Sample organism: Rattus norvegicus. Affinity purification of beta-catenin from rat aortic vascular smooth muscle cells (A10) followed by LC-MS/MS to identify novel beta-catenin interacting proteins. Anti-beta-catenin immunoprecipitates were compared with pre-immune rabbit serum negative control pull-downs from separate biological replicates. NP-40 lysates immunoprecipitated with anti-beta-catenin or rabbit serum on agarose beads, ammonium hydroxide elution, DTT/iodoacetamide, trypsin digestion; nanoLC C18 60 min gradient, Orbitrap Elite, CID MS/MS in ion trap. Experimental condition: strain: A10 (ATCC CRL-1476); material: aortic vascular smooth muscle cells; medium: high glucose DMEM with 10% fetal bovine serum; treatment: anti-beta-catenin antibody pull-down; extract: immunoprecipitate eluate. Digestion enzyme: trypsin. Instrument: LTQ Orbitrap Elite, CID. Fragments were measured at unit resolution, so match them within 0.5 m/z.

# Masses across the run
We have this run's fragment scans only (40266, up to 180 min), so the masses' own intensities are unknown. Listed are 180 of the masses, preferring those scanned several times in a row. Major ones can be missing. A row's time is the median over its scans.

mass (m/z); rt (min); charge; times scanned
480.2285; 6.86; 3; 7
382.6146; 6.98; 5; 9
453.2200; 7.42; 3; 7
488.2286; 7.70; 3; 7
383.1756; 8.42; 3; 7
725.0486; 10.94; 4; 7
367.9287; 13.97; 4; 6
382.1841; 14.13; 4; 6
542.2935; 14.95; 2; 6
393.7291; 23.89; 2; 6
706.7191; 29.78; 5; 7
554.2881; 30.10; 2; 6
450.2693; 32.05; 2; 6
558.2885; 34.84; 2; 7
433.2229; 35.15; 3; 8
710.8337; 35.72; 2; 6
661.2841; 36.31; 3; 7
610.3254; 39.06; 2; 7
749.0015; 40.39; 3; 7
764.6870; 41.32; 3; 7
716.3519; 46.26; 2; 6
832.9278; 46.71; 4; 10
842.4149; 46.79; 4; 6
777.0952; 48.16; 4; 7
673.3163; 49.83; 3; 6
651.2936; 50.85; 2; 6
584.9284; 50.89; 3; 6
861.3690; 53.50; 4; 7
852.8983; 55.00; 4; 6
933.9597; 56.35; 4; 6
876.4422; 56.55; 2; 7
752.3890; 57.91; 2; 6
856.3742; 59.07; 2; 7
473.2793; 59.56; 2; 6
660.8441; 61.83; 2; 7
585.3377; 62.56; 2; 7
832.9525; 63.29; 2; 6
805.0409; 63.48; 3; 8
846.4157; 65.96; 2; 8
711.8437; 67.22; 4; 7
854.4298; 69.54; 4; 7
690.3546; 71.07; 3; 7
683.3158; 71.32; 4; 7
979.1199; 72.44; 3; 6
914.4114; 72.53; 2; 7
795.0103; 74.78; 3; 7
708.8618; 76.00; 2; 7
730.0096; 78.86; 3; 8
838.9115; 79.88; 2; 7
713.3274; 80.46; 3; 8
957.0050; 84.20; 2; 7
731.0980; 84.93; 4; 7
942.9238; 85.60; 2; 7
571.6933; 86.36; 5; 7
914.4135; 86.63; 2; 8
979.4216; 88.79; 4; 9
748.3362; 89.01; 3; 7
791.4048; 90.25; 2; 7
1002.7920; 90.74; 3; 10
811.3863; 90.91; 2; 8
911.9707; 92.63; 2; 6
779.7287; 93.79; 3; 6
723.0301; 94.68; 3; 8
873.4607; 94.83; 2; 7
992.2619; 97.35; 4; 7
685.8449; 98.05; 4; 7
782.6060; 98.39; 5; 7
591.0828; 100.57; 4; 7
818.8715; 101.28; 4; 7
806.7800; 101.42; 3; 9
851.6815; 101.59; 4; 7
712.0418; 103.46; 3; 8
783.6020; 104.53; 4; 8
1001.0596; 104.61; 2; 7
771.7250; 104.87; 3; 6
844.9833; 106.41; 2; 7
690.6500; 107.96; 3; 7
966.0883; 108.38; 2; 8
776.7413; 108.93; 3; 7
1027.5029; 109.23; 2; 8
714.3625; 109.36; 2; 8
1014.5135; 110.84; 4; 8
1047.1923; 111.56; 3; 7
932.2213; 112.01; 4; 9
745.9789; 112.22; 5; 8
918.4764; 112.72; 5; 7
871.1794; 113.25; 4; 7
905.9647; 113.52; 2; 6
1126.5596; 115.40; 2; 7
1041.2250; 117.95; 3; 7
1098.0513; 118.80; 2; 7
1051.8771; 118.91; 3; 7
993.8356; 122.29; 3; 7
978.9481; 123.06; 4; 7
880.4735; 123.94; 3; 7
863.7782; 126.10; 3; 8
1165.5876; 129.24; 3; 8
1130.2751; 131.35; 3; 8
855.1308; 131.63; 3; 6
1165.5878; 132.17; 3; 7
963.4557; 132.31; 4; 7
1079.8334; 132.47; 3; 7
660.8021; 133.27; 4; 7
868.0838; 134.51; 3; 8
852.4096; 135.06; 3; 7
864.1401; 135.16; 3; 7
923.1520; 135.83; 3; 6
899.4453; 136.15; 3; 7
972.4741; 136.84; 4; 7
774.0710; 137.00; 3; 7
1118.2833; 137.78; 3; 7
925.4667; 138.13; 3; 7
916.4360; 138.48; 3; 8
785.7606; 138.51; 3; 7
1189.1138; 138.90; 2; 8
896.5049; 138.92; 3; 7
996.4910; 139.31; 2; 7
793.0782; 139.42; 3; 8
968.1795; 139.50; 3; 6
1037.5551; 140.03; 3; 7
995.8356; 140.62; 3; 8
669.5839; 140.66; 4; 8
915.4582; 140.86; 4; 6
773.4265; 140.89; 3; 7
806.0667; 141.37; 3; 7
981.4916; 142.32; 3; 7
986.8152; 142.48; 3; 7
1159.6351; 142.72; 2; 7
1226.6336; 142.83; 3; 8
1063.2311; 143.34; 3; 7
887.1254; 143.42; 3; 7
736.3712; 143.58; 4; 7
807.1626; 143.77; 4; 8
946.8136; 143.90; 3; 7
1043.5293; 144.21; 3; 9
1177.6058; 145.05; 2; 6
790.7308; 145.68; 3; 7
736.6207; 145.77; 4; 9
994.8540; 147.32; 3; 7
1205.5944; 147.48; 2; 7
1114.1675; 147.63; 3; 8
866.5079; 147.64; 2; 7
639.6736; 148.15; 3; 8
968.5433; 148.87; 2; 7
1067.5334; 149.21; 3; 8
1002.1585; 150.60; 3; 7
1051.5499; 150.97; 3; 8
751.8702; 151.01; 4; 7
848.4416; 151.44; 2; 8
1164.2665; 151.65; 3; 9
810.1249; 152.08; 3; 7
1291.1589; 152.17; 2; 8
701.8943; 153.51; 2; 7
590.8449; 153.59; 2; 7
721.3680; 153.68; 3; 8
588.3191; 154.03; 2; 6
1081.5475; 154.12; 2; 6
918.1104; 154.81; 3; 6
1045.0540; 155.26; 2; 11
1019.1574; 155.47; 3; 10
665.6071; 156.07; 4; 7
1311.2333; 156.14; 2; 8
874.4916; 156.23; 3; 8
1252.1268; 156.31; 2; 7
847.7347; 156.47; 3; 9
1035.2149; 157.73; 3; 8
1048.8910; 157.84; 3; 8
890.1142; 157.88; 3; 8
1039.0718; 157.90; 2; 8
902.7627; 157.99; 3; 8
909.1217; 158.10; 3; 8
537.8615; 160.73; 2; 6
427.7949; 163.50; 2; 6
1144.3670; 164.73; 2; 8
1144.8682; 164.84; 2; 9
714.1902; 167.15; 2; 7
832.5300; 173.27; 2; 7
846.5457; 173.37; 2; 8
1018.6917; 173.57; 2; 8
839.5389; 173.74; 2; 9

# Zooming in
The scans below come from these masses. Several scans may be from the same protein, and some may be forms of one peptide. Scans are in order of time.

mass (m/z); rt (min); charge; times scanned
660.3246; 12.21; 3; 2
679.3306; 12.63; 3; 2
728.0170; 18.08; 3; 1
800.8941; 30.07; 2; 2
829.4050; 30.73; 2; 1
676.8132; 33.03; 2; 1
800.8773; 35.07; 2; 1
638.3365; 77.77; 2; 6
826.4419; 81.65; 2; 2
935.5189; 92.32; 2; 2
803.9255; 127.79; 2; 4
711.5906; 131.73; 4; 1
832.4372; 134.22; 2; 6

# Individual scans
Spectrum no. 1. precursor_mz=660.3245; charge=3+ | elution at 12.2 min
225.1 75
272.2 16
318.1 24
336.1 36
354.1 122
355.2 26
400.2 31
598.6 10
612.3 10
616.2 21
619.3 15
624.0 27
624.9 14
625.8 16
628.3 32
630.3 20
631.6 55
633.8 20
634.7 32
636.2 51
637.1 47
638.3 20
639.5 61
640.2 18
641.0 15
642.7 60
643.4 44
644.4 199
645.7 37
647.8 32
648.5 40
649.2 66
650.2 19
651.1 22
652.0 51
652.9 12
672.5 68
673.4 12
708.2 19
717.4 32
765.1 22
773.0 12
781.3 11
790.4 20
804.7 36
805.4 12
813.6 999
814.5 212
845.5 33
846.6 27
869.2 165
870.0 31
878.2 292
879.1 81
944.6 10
Peak identities:
400.2  y(3) +KPR
616.2  y(5) +SE
717.4  y(6) +T
624.0  y(12)²⁺
672.5  y(13)²⁺ +P
765.1  y(15)²⁺ +NA
813.6  y(16)²⁺ +P
878.2  y(17)²⁺ +E
225.1  b(2) +SH
354.1  b(3) +E
636.2  b(6) +PNA
336.1  b(3)-H2O
869.2  y(17)-H2O²⁺ or y(17)-NH3²⁺
355.2  b(3) iso1
Candidate: SHEPNAPGSASVQTSEKPR (0.99)
From: Mitotic deacetylase associated SANT domain protein (Mideas, D4ACA6)

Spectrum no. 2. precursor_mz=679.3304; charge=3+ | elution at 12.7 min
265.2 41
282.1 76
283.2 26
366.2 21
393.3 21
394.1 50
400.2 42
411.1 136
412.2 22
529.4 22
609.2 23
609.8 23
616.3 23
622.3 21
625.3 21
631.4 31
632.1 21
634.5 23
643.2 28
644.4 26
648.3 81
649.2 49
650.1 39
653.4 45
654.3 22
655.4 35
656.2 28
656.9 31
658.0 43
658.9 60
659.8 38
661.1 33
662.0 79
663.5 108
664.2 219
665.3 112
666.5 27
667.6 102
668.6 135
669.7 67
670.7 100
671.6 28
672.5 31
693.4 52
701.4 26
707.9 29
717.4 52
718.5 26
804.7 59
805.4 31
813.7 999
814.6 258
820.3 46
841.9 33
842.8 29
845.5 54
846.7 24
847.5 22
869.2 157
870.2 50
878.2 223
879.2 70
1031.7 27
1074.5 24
Relative to scan 1, this peptide measures about 57.02 Da heavier. The peaks in common include scan 1's y(3), y(5), y(6), y(13)²⁺, y(16)²⁺ and y(17)²⁺. Shifted by that mass: that scan's b(2) to 282.1, b(3) to 411.1, b(6) to 693.4.
Peak identities:
400.2  y(3) +KPR
529.4  y(4) +E
616.3  y(5) +S
717.4  y(6) +T
845.5  y(7) +Q
1031.7  y(9) +SV
672.5  y(13)²⁺
707.9  y(14)²⁺ +A
813.7  y(16)²⁺ +PN
878.2  y(17)²⁺ +E
282.1  b(2) +[Carbamidomethyl]-SH
411.1  b(3) +E
622.3  b(5) +PN
693.4  b(6) +A
663.5  y(13)-H2O²⁺
869.2  y(17)-H2O²⁺
1074.5  b(11)-H2O
412.2  b(3) iso1
718.5  y(6) iso1
846.7  y(7) iso1
Candidate: [Carbamidomethyl]-SHEPNAPGSASVQTSEKPR (0.50); SH[Carbamidomethyl]EPNAPGSASVQTSEKPR (0.20)
The site of the modification is ambiguous.
From: Mitotic deacetylase associated SANT domain protein (Mideas, D4ACA6), if the peptide is right

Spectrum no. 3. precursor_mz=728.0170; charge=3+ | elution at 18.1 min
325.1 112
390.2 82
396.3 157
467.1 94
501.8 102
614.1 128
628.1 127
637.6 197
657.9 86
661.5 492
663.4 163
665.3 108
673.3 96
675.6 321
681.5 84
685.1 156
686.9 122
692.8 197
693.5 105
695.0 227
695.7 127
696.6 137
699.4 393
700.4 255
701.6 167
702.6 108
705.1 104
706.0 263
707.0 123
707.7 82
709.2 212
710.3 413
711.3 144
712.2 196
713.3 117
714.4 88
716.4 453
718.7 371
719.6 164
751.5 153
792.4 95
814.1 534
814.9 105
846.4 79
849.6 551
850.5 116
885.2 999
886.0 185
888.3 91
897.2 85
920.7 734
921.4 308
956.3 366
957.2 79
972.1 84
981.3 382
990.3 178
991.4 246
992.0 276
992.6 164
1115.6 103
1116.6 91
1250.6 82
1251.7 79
Peak identities:
390.2  y(4)
663.4  y(7) +SGE
792.4  y(8) +E
681.5  y(13)²⁺
814.1  y(15)²⁺ +HQ
849.6  y(16)²⁺ +A
885.2  y(17)²⁺ +A
920.7  y(18)²⁺ +A
614.1  y(18)³⁺
956.3  y(19)²⁺ +A
992.0  y(20)²⁺ +A
661.5  y(20)³⁺
897.2  b(18)²⁺
990.3  b(20)²⁺ +GE
325.1  b(4)-H2O
396.3  b(5)-H2O
467.1  b(6)-H2O
686.9  b(14)-H2O²⁺
751.5  b(15)-H2O²⁺
665.3  a(8)
Candidate: EAAAAAAHQQALKEESGEGEKG (0.99)
From: Mitotic deacetylase associated SANT domain protein (Mideas, D4ACA6)

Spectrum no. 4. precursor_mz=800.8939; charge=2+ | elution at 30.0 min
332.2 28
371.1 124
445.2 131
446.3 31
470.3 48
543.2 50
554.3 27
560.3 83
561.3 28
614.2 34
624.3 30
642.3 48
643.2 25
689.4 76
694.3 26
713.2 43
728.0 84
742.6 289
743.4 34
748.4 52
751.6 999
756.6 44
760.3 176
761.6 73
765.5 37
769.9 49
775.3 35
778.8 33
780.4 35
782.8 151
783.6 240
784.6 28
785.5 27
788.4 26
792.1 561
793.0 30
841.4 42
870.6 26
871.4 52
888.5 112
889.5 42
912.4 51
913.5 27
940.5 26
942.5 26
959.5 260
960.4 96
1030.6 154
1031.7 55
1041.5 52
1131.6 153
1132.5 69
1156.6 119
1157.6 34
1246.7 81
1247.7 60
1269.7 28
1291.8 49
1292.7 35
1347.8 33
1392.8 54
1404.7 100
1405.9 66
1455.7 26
Peak identities:
332.2  y(3) +NAK
445.2  y(4) +L
560.3  y(5) +D
689.4  y(6) +E
760.3  y(7) +A
888.5  y(8) +Q
959.5  y(9) +A
1030.6  y(10) +A
1131.6  y(11) +T
1246.7  y(12) +D
1347.8  y(13) +T
1404.7  y(14) +G
751.6  y(15)²⁺ +P
470.3  b(5)
642.3  b(7) +TA
713.2  b(8) +A
841.4  b(9) +Q
912.4  b(10) +A
1041.5  b(11) +E
1156.6  b(12) +D
1269.7  b(13) +L
871.4  y(8)-NH3
942.5  y(9)-NH3
742.6  y(15)-H2O²⁺
624.3  b(7)-H2O
792.1  precursor-H2O²⁺
446.3  y(4) iso1
561.3  y(5) iso1
643.2  b(7) iso1
889.5  y(8) iso1
913.5  b(10) iso1
960.4  y(9) iso1
1031.7  y(10) iso1
1132.5  y(11) iso1
1157.6  b(12) iso1
1247.7  y(12) iso1
1405.9  y(14) iso1
Candidate: VPGTDTAAQAEDLNAK (0.99)
From: Mitotic deacetylase associated SANT domain protein (Mideas, D4ACA6)

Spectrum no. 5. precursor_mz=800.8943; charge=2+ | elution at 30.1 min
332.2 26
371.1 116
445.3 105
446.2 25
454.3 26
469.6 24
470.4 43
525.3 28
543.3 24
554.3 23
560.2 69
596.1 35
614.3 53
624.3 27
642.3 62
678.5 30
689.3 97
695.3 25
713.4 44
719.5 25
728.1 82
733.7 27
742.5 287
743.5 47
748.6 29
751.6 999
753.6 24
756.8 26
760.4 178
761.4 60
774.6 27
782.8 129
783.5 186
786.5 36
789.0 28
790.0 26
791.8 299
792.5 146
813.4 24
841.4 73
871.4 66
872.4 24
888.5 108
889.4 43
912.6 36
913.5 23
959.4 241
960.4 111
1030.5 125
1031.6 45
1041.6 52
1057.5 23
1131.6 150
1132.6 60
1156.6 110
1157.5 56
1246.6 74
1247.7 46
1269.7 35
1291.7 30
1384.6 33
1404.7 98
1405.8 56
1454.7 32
Same precursor as scan 4 and at about the same time. Recurring here: that scan's y(7), y(8), y(9), y(10), y(11), y(12), y(14) and y(15)²⁺.
Peak identities:
332.2  y(3) +NAK
445.3  y(4) +L
560.2  y(5) +D
689.3  y(6) +E
760.4  y(7) +A
888.5  y(8) +Q
959.4  y(9) +A
1030.5  y(10) +A
1131.6  y(11) +T
1246.6  y(12) +D
1404.7  y(14) +GT
751.6  y(15)²⁺ +P
470.4  b(5)
642.3  b(7) +TA
713.4  b(8) +A
841.4  b(9) +Q
912.6  b(10) +A
1041.6  b(11) +E
1156.6  b(12) +D
1269.7  b(13) +L
1454.7  b(15) +NA
871.4  y(8)-NH3
554.3  b(6)-NH3
624.3  b(7)-H2O
695.3  b(8)-H2O
614.3  a(7)
813.4  a(9)
742.5  y(15)-H2O²⁺ or y(7)-H2O
791.8  precursor-H2O²⁺
446.2  y(4) iso1
761.4  y(7) iso1
872.4  y(8)-NH3 iso1
889.4  y(8) iso1
913.5  b(10) iso1
960.4  y(9) iso1
1031.6  y(10) iso1
1132.6  y(11) iso1
1157.5  b(12) iso1
1247.7  y(12) iso1
1405.8  y(14) iso1
Candidate: VPGTDTAAQAEDLNAK (0.99)
From: Mitotic deacetylase associated SANT domain protein (Mideas, D4ACA6)

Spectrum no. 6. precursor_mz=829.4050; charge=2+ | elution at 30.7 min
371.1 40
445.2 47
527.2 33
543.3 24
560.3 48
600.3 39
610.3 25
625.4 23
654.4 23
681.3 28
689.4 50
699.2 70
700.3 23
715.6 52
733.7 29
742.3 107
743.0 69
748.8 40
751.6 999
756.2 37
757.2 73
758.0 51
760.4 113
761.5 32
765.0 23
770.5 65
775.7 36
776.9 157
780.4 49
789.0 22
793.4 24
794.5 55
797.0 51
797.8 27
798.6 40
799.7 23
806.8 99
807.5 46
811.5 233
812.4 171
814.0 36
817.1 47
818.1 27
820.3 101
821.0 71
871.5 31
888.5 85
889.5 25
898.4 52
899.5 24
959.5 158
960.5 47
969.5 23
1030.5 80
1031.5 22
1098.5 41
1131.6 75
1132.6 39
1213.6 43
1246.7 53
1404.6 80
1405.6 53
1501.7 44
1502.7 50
Against scan 5, the neutral mass is about 57.02 Da heavier. The peaks in common include scan 5's y(7), y(8), y(9), y(10), y(11), y(12), y(14) and y(15)²⁺. Shifted by that mass: scan 5's b(5) to 527.2, b(7) to 699.2, b(8) to 770.5, b(9) to 898.4, b(10) to 969.5.
Peak identities:
445.2  y(4)
560.3  y(5) +D
689.4  y(6) +E
760.4  y(7) +A
888.5  y(8) +Q
959.5  y(9) +A
1030.5  y(10) +A
1131.6  y(11) +T
1246.7  y(12) +D
1404.6  y(14) +GT
1501.7  y(15) +P
751.6  y(15)²⁺
527.2  b(5)
699.2  b(7) +TA
770.5  b(8) +A
898.4  b(9) +Q
969.5  b(10) +A
1098.5  b(11) +E
1213.6  b(12) +D
543.3  y(5)-NH3
871.5  y(8)-NH3
610.3  b(6)-H2O
681.3  b(7)-H2O
600.3  a(6)
820.3  precursor-H2O²⁺
700.3  b(7) iso1
761.5  y(7) iso1
889.5  y(8) iso1
899.5  b(9) iso1
960.5  y(9) iso1
1031.5  y(10) iso1
1132.6  y(11) iso1
1405.6  y(14) iso1
1502.7  y(15) iso1
Candidate: [Carbamidomethyl]-VPGTDTAAQAEDLNAK (0.85)
From: Mitotic deacetylase associated SANT domain protein (Mideas, D4ACA6)

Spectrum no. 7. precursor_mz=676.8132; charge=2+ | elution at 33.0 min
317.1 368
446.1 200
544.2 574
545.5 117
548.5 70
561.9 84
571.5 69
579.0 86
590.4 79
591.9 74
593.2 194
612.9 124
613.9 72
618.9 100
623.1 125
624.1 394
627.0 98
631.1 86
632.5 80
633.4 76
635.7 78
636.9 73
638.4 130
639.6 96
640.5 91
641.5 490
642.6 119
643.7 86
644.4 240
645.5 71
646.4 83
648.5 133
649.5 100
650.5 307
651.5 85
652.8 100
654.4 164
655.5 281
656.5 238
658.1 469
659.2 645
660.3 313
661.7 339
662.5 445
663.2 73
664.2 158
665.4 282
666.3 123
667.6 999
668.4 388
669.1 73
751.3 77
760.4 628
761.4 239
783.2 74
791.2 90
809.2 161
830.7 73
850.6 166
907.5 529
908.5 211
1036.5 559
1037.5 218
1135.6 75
Peak identities:
544.2  y(6)
760.4  y(8) +SE
907.5  y(9) +F
1036.5  y(10) +E
1135.6  y(11) +V
317.1  b(3) +C[Carbamidomethyl]GV
446.1  b(4) +E
593.2  b(5) +F
809.2  b(7) +SE
791.2  b(7)-H2O
667.6  precursor-H2O²⁺
761.4  y(8) iso1
908.5  y(9) iso1
1037.5  y(10) iso1
Candidate: C[Carbamidomethyl]GVEFSEPASAAK (0.90)
From: Mitotic deacetylase associated SANT domain protein (Mideas, D4ACA6)

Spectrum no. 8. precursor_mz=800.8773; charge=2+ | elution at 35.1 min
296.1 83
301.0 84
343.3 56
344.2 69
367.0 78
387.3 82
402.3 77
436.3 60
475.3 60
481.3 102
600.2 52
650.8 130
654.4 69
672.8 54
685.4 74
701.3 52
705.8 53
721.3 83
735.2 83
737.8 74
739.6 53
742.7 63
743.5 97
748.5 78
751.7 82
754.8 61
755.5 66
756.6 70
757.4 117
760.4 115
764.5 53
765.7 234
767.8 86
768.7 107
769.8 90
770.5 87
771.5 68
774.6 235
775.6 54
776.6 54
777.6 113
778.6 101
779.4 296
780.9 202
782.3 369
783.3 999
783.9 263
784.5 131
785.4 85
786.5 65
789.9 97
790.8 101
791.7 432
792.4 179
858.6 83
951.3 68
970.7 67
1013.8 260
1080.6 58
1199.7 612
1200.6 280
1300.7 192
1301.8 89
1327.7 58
Peak identities:
387.3  y(3) +IVR
858.6  y(7)
1199.7  y(10) +PDE
1300.7  y(11) +T
650.8  y(11)²⁺
301.0  b(2) +[Carbamidomethyl]-DQ
402.3  b(3) +T
743.5  b(6) +PDE
1327.7  b(11)
481.3  b(4)-H2O
791.7  precursor-H2O²⁺
1200.6  y(10) iso1
1301.8  y(11) iso1
Candidate: [Carbamidomethyl]-DQTPDENEEVIVR (0.25); D[Carbamidomethyl]QTPDENEEVIVR (0.05)
The site of the modification is ambiguous.
From: Insulin-like growth factor 2 mRNA-binding protein 2 (Igf2bp2, A6JS60), if the peptide is right

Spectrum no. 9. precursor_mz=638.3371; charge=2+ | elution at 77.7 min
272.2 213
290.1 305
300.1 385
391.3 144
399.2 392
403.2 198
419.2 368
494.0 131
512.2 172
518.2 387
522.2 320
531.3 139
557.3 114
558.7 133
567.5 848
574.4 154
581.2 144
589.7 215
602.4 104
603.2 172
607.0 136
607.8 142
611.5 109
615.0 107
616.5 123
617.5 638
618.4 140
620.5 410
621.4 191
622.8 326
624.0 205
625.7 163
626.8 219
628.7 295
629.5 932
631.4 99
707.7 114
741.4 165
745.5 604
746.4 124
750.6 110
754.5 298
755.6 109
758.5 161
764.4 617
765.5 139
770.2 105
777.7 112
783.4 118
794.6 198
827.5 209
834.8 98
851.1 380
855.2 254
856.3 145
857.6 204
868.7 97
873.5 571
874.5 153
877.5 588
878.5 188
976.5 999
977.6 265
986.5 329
Peak identities:
419.2  y(3) +EDR
518.2  y(4) +V
631.4  y(5) +L
745.5  y(6) +N
873.5  y(7) +Q
986.5  y(8) +L
494.0  y(8)²⁺
567.5  y(9)²⁺ +F
403.2  b(4)
531.3  b(5) +Q
758.5  b(7) +NL
857.6  b(8) +V
741.4  b(7)-NH3
272.2  b(3)-H2O or y(2)-H2O
290.1  y(2) or b(3)
629.5  precursor-H2O²⁺
746.4  y(6) iso1
874.5  y(7) iso1
Candidate: AAFLQNLVEDR (0.99)
From: SEC24 homolog A, COPII coat complex component (Sec24a, D3ZZA8)

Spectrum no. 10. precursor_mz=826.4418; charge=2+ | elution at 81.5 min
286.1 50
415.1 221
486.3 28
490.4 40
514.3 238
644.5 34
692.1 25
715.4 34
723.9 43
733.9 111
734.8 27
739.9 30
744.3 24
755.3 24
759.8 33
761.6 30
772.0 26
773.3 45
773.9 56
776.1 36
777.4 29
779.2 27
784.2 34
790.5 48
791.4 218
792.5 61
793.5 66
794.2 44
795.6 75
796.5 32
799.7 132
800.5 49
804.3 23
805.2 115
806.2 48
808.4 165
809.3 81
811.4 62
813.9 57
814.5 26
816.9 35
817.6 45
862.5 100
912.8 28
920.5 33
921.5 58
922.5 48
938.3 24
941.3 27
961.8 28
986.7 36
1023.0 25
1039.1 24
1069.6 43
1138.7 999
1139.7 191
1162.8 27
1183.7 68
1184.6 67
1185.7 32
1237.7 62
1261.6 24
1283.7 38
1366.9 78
Peak identities:
490.4  y(4)
799.7  y(7) +PLV
1138.7  y(10) +PEL
1237.7  y(11) +V
1366.9  y(12) +E
286.1  b(2) +[Carbamidomethyl]-VE
415.1  b(3) +E
514.3  b(4) +V
1162.8  b(10)
486.3  a(4)
800.5  y(7) iso1
1139.7  y(10) iso1
Candidate: [Carbamidomethyl]-VEEVPELPLVVEDK (0.70)
From: Large ribosomal subunit protein uL4 (Rpl4, P50878), if the peptide is right

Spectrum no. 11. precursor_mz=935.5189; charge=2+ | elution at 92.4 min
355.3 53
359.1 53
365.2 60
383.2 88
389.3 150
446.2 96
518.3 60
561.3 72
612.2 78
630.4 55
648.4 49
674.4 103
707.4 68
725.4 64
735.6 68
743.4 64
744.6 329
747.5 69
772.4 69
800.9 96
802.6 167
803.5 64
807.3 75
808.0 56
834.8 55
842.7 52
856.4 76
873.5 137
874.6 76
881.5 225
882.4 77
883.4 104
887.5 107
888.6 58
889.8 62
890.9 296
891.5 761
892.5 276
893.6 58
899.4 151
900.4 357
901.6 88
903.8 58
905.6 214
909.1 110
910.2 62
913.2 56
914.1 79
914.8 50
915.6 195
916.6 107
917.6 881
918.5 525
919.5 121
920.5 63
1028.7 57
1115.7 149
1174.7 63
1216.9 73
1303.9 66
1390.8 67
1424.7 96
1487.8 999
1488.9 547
Peak identities:
389.3  y(3) +LTR
446.2  y(4) +G
561.3  y(5) +D
674.4  y(6) +L
802.6  y(7) +Q
915.6  y(8) +L
1028.7  y(9) +I
1115.7  y(10) +S
1216.9  y(11) +T
1303.9  y(12) +S
1390.8  y(13) +S
1487.8  y(14) +P
744.6  y(14)²⁺
800.9  y(15)²⁺ +L
900.4  y(17)²⁺ +PT
383.2  b(4)
1424.7  b(14)
365.2  b(4)-H2O
355.3  a(4)
803.5  y(7) iso1
916.6  y(8) iso1
1488.9  y(14) iso1
Candidate: APTLPSSTSILQLDGLTR (0.99)
From: Mediator of RNA polymerase II transcription subunit 16 (Med16, A6K8V2)

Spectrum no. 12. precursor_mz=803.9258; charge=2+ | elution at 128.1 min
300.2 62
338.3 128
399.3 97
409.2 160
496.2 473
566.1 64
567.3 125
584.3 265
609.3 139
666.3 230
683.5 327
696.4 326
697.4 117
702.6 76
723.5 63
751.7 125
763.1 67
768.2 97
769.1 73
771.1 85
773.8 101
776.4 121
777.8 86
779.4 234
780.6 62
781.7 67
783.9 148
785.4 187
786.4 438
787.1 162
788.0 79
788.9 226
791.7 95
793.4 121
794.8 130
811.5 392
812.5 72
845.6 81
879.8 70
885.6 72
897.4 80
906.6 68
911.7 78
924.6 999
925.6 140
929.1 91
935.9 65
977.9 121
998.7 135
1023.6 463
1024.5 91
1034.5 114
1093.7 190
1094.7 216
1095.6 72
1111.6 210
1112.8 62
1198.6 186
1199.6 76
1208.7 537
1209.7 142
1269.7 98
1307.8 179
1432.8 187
Peak identities:
338.3  y(2) +YR
409.2  y(3) +A
496.2  y(4) +S
609.3  y(5) +L
696.4  y(6) +S
811.5  y(7) +D
924.6  y(8) +I
1023.6  y(9) +V
1094.7  y(10) +A
1208.7  y(11) +N
1307.8  y(12) +V
300.2  b(3) +DAL
399.3  b(4) +V
584.3  b(6) +NA
683.5  b(7) +V
911.7  b(9) +ID
998.7  b(10) +S
1111.6  b(11) +L
1198.6  b(12) +S
1269.7  b(13) +A
1432.8  b(14) +Y
793.4  y(7)-H2O
906.6  y(8)-H2O
567.3  b(6)-NH3
779.4  b(8)-NH3
1093.7  b(11)-H2O
794.8  precursor-H2O²⁺
697.4  y(6) iso1
780.6  b(8)-NH3 iso1
812.5  y(7) iso1
925.6  y(8) iso1
1024.5  y(9) iso1
1095.6  y(10) iso1
1199.6  b(12) iso1
1209.7  y(11) iso1
Candidate: DALVNAVIDSLSAYR (0.99)
From: SEC24 homolog A, COPII coat complex component (Sec24a, D3ZZA8)

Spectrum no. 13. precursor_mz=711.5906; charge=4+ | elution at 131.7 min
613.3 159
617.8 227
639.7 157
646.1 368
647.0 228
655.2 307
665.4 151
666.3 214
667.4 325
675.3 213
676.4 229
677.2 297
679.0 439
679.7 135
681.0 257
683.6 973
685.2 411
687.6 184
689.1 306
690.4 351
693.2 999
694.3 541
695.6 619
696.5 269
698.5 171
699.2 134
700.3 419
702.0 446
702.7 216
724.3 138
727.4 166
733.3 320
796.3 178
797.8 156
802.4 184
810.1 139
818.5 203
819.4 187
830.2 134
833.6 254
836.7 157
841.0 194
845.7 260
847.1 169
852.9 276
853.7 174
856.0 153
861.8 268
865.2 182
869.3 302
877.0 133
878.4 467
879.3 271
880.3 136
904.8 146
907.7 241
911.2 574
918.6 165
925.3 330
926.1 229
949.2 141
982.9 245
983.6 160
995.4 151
Peak identities:
646.1  y(5)
733.3  y(6) +S
995.4  y(8) +DF
918.6  y(15)²⁺
666.3  b(6)
907.7  b(9) +LGA
702.0  b(13)²⁺
925.3  b(17)²⁺
Candidate: IPVIENLGATLDQFDAIDFSDNEIR with a calcium ion in place of two protons (+37.947 Da) (unlocalised) (0.40)
From: Small nuclear ribonucleoprotein polypeptide A' (Snrpa1, A0A8I6AMZ5), if the peptide is right

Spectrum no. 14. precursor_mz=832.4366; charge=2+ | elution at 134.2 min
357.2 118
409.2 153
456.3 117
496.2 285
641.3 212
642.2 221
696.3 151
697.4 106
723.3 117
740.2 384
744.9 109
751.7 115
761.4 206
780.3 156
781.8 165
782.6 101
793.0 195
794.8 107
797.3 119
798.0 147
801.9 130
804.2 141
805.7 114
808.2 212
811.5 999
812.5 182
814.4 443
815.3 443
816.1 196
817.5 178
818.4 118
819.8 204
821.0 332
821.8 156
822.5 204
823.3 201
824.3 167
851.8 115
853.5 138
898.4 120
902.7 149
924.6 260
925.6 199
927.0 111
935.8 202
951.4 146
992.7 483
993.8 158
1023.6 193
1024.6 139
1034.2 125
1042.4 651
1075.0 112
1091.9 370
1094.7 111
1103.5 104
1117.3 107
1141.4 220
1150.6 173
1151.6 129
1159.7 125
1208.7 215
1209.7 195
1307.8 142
Against scan 12, this peptide measures about 57.02 Da heavier. Shared peaks include scan 12's y(4), y(6), y(7), y(8), y(9), y(10), y(11) and y(12). Shifted by that mass: scan 12's b(3) to 357.2, b(4) to 456.3, b(6) to 641.3.
Peak identities:
409.2  y(3) +AYR
496.2  y(4) +S
696.3  y(6) +SL
811.5  y(7) +D
924.6  y(8) +I
1023.6  y(9) +V
1094.7  y(10) +A
1208.7  y(11) +N
1307.8  y(12) +V
357.2  b(3) +[Carbamidomethyl]-DAL
456.3  b(4) +V
641.3  b(6) +NA
853.5  b(8) +VI
812.5  y(7) iso1
1024.6  y(9) iso1
1209.7  y(11) iso1
Candidate: [Carbamidomethyl]-DALVNAVIDSLSAYR (0.65); D[Carbamidomethyl]ALVNAVIDSLSAYR (0.05)
The site of the modification is ambiguous.
From: SEC24 homolog A, COPII coat complex component (Sec24a, D3ZZA8), if the peptide is right

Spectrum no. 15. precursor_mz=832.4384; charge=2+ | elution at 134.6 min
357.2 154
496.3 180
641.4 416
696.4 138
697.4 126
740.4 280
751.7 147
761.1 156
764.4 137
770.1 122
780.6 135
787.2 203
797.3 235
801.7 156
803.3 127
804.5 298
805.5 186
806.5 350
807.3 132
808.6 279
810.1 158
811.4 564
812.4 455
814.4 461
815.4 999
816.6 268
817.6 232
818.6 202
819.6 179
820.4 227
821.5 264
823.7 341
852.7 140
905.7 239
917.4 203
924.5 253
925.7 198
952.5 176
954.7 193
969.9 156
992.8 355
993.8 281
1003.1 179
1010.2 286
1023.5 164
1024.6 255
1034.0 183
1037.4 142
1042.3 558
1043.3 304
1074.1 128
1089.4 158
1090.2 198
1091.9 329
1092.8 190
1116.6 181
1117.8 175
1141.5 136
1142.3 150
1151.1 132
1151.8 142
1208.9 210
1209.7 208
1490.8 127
Relative to scan 12, the neutral mass is about 57.03 Da heavier. Shared peaks include scan 12's y(4), y(6), y(7), y(8) and y(9). Shifted by that mass: that scan's b(3) to 357.2, b(6) to 641.4, b(7) to 740.4.
Peak identities:
496.3  y(4)
696.4  y(6) +SL
811.4  y(7) +D
924.5  y(8) +I
1023.5  y(9) +V
357.2  b(3) +[Carbamidomethyl]-DAL
641.4  b(6) +VNA
740.4  b(7) +V
823.7  precursor-H2O²⁺
Candidate: [Carbamidomethyl]-DALVNAVIDSLSAYR (0.70)
From: SEC24 homolog A, COPII coat complex component (Sec24a, D3ZZA8), if the peptide is right

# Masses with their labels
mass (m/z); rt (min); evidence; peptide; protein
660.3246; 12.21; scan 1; SHEPNAPGSASVQTSEKPR; Mideas
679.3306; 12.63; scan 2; [Carbamidomethyl]-SHEPNAPGSASVQTSEKPR (uncertain); Mideas, if the peptide is right
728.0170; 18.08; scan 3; EAAAAAAHQQALKEESGEGEKG; Mideas
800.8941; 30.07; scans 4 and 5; VPGTDTAAQAEDLNAK; Mideas
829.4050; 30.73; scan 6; [Carbamidomethyl]-VPGTDTAAQAEDLNAK; Mideas
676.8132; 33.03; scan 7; C[Carbamidomethyl]GVEFSEPASAAK; Mideas
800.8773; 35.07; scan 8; [Carbamidomethyl]-DQTPDENEEVIVR (only a guess); Igf2bp2, if the peptide is right
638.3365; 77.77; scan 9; AAFLQNLVEDR; Sec24a
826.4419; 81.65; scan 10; [Carbamidomethyl]-VEEVPELPLVVEDK (uncertain); Rpl4, if the peptide is right
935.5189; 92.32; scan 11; APTLPSSTSILQLDGLTR; Med16
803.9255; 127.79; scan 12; DALVNAVIDSLSAYR; Sec24a
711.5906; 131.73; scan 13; IPVIENLGATLDQFDAIDFSDNEIR with a calcium ion in place of two protons (+37.947 Da) (unlocalised) (only a guess); Snrpa1, if the peptide is right
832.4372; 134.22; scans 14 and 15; [Carbamidomethyl]-DALVNAVIDSLSAYR (uncertain); Sec24a, if the peptide is right

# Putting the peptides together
- Scans 1, 3, 4, 5, 6 and 7: 4 peptides of Mitotic deacetylase associated SANT domain protein (Mideas, D4ACA6). These scans cover residues 494-506, 567-582, 980-998 and 1068-1089 of its 1089 residues. Scan 2 may belong here too.
- Scans 9 and 12: 2 peptides of SEC24 homolog A, COPII coat complex component (Sec24a, D3ZZA8). These scans cover residues 861-875 and 1059-1069 of its 1089 residues. Scans 14 and 15 may belong here too.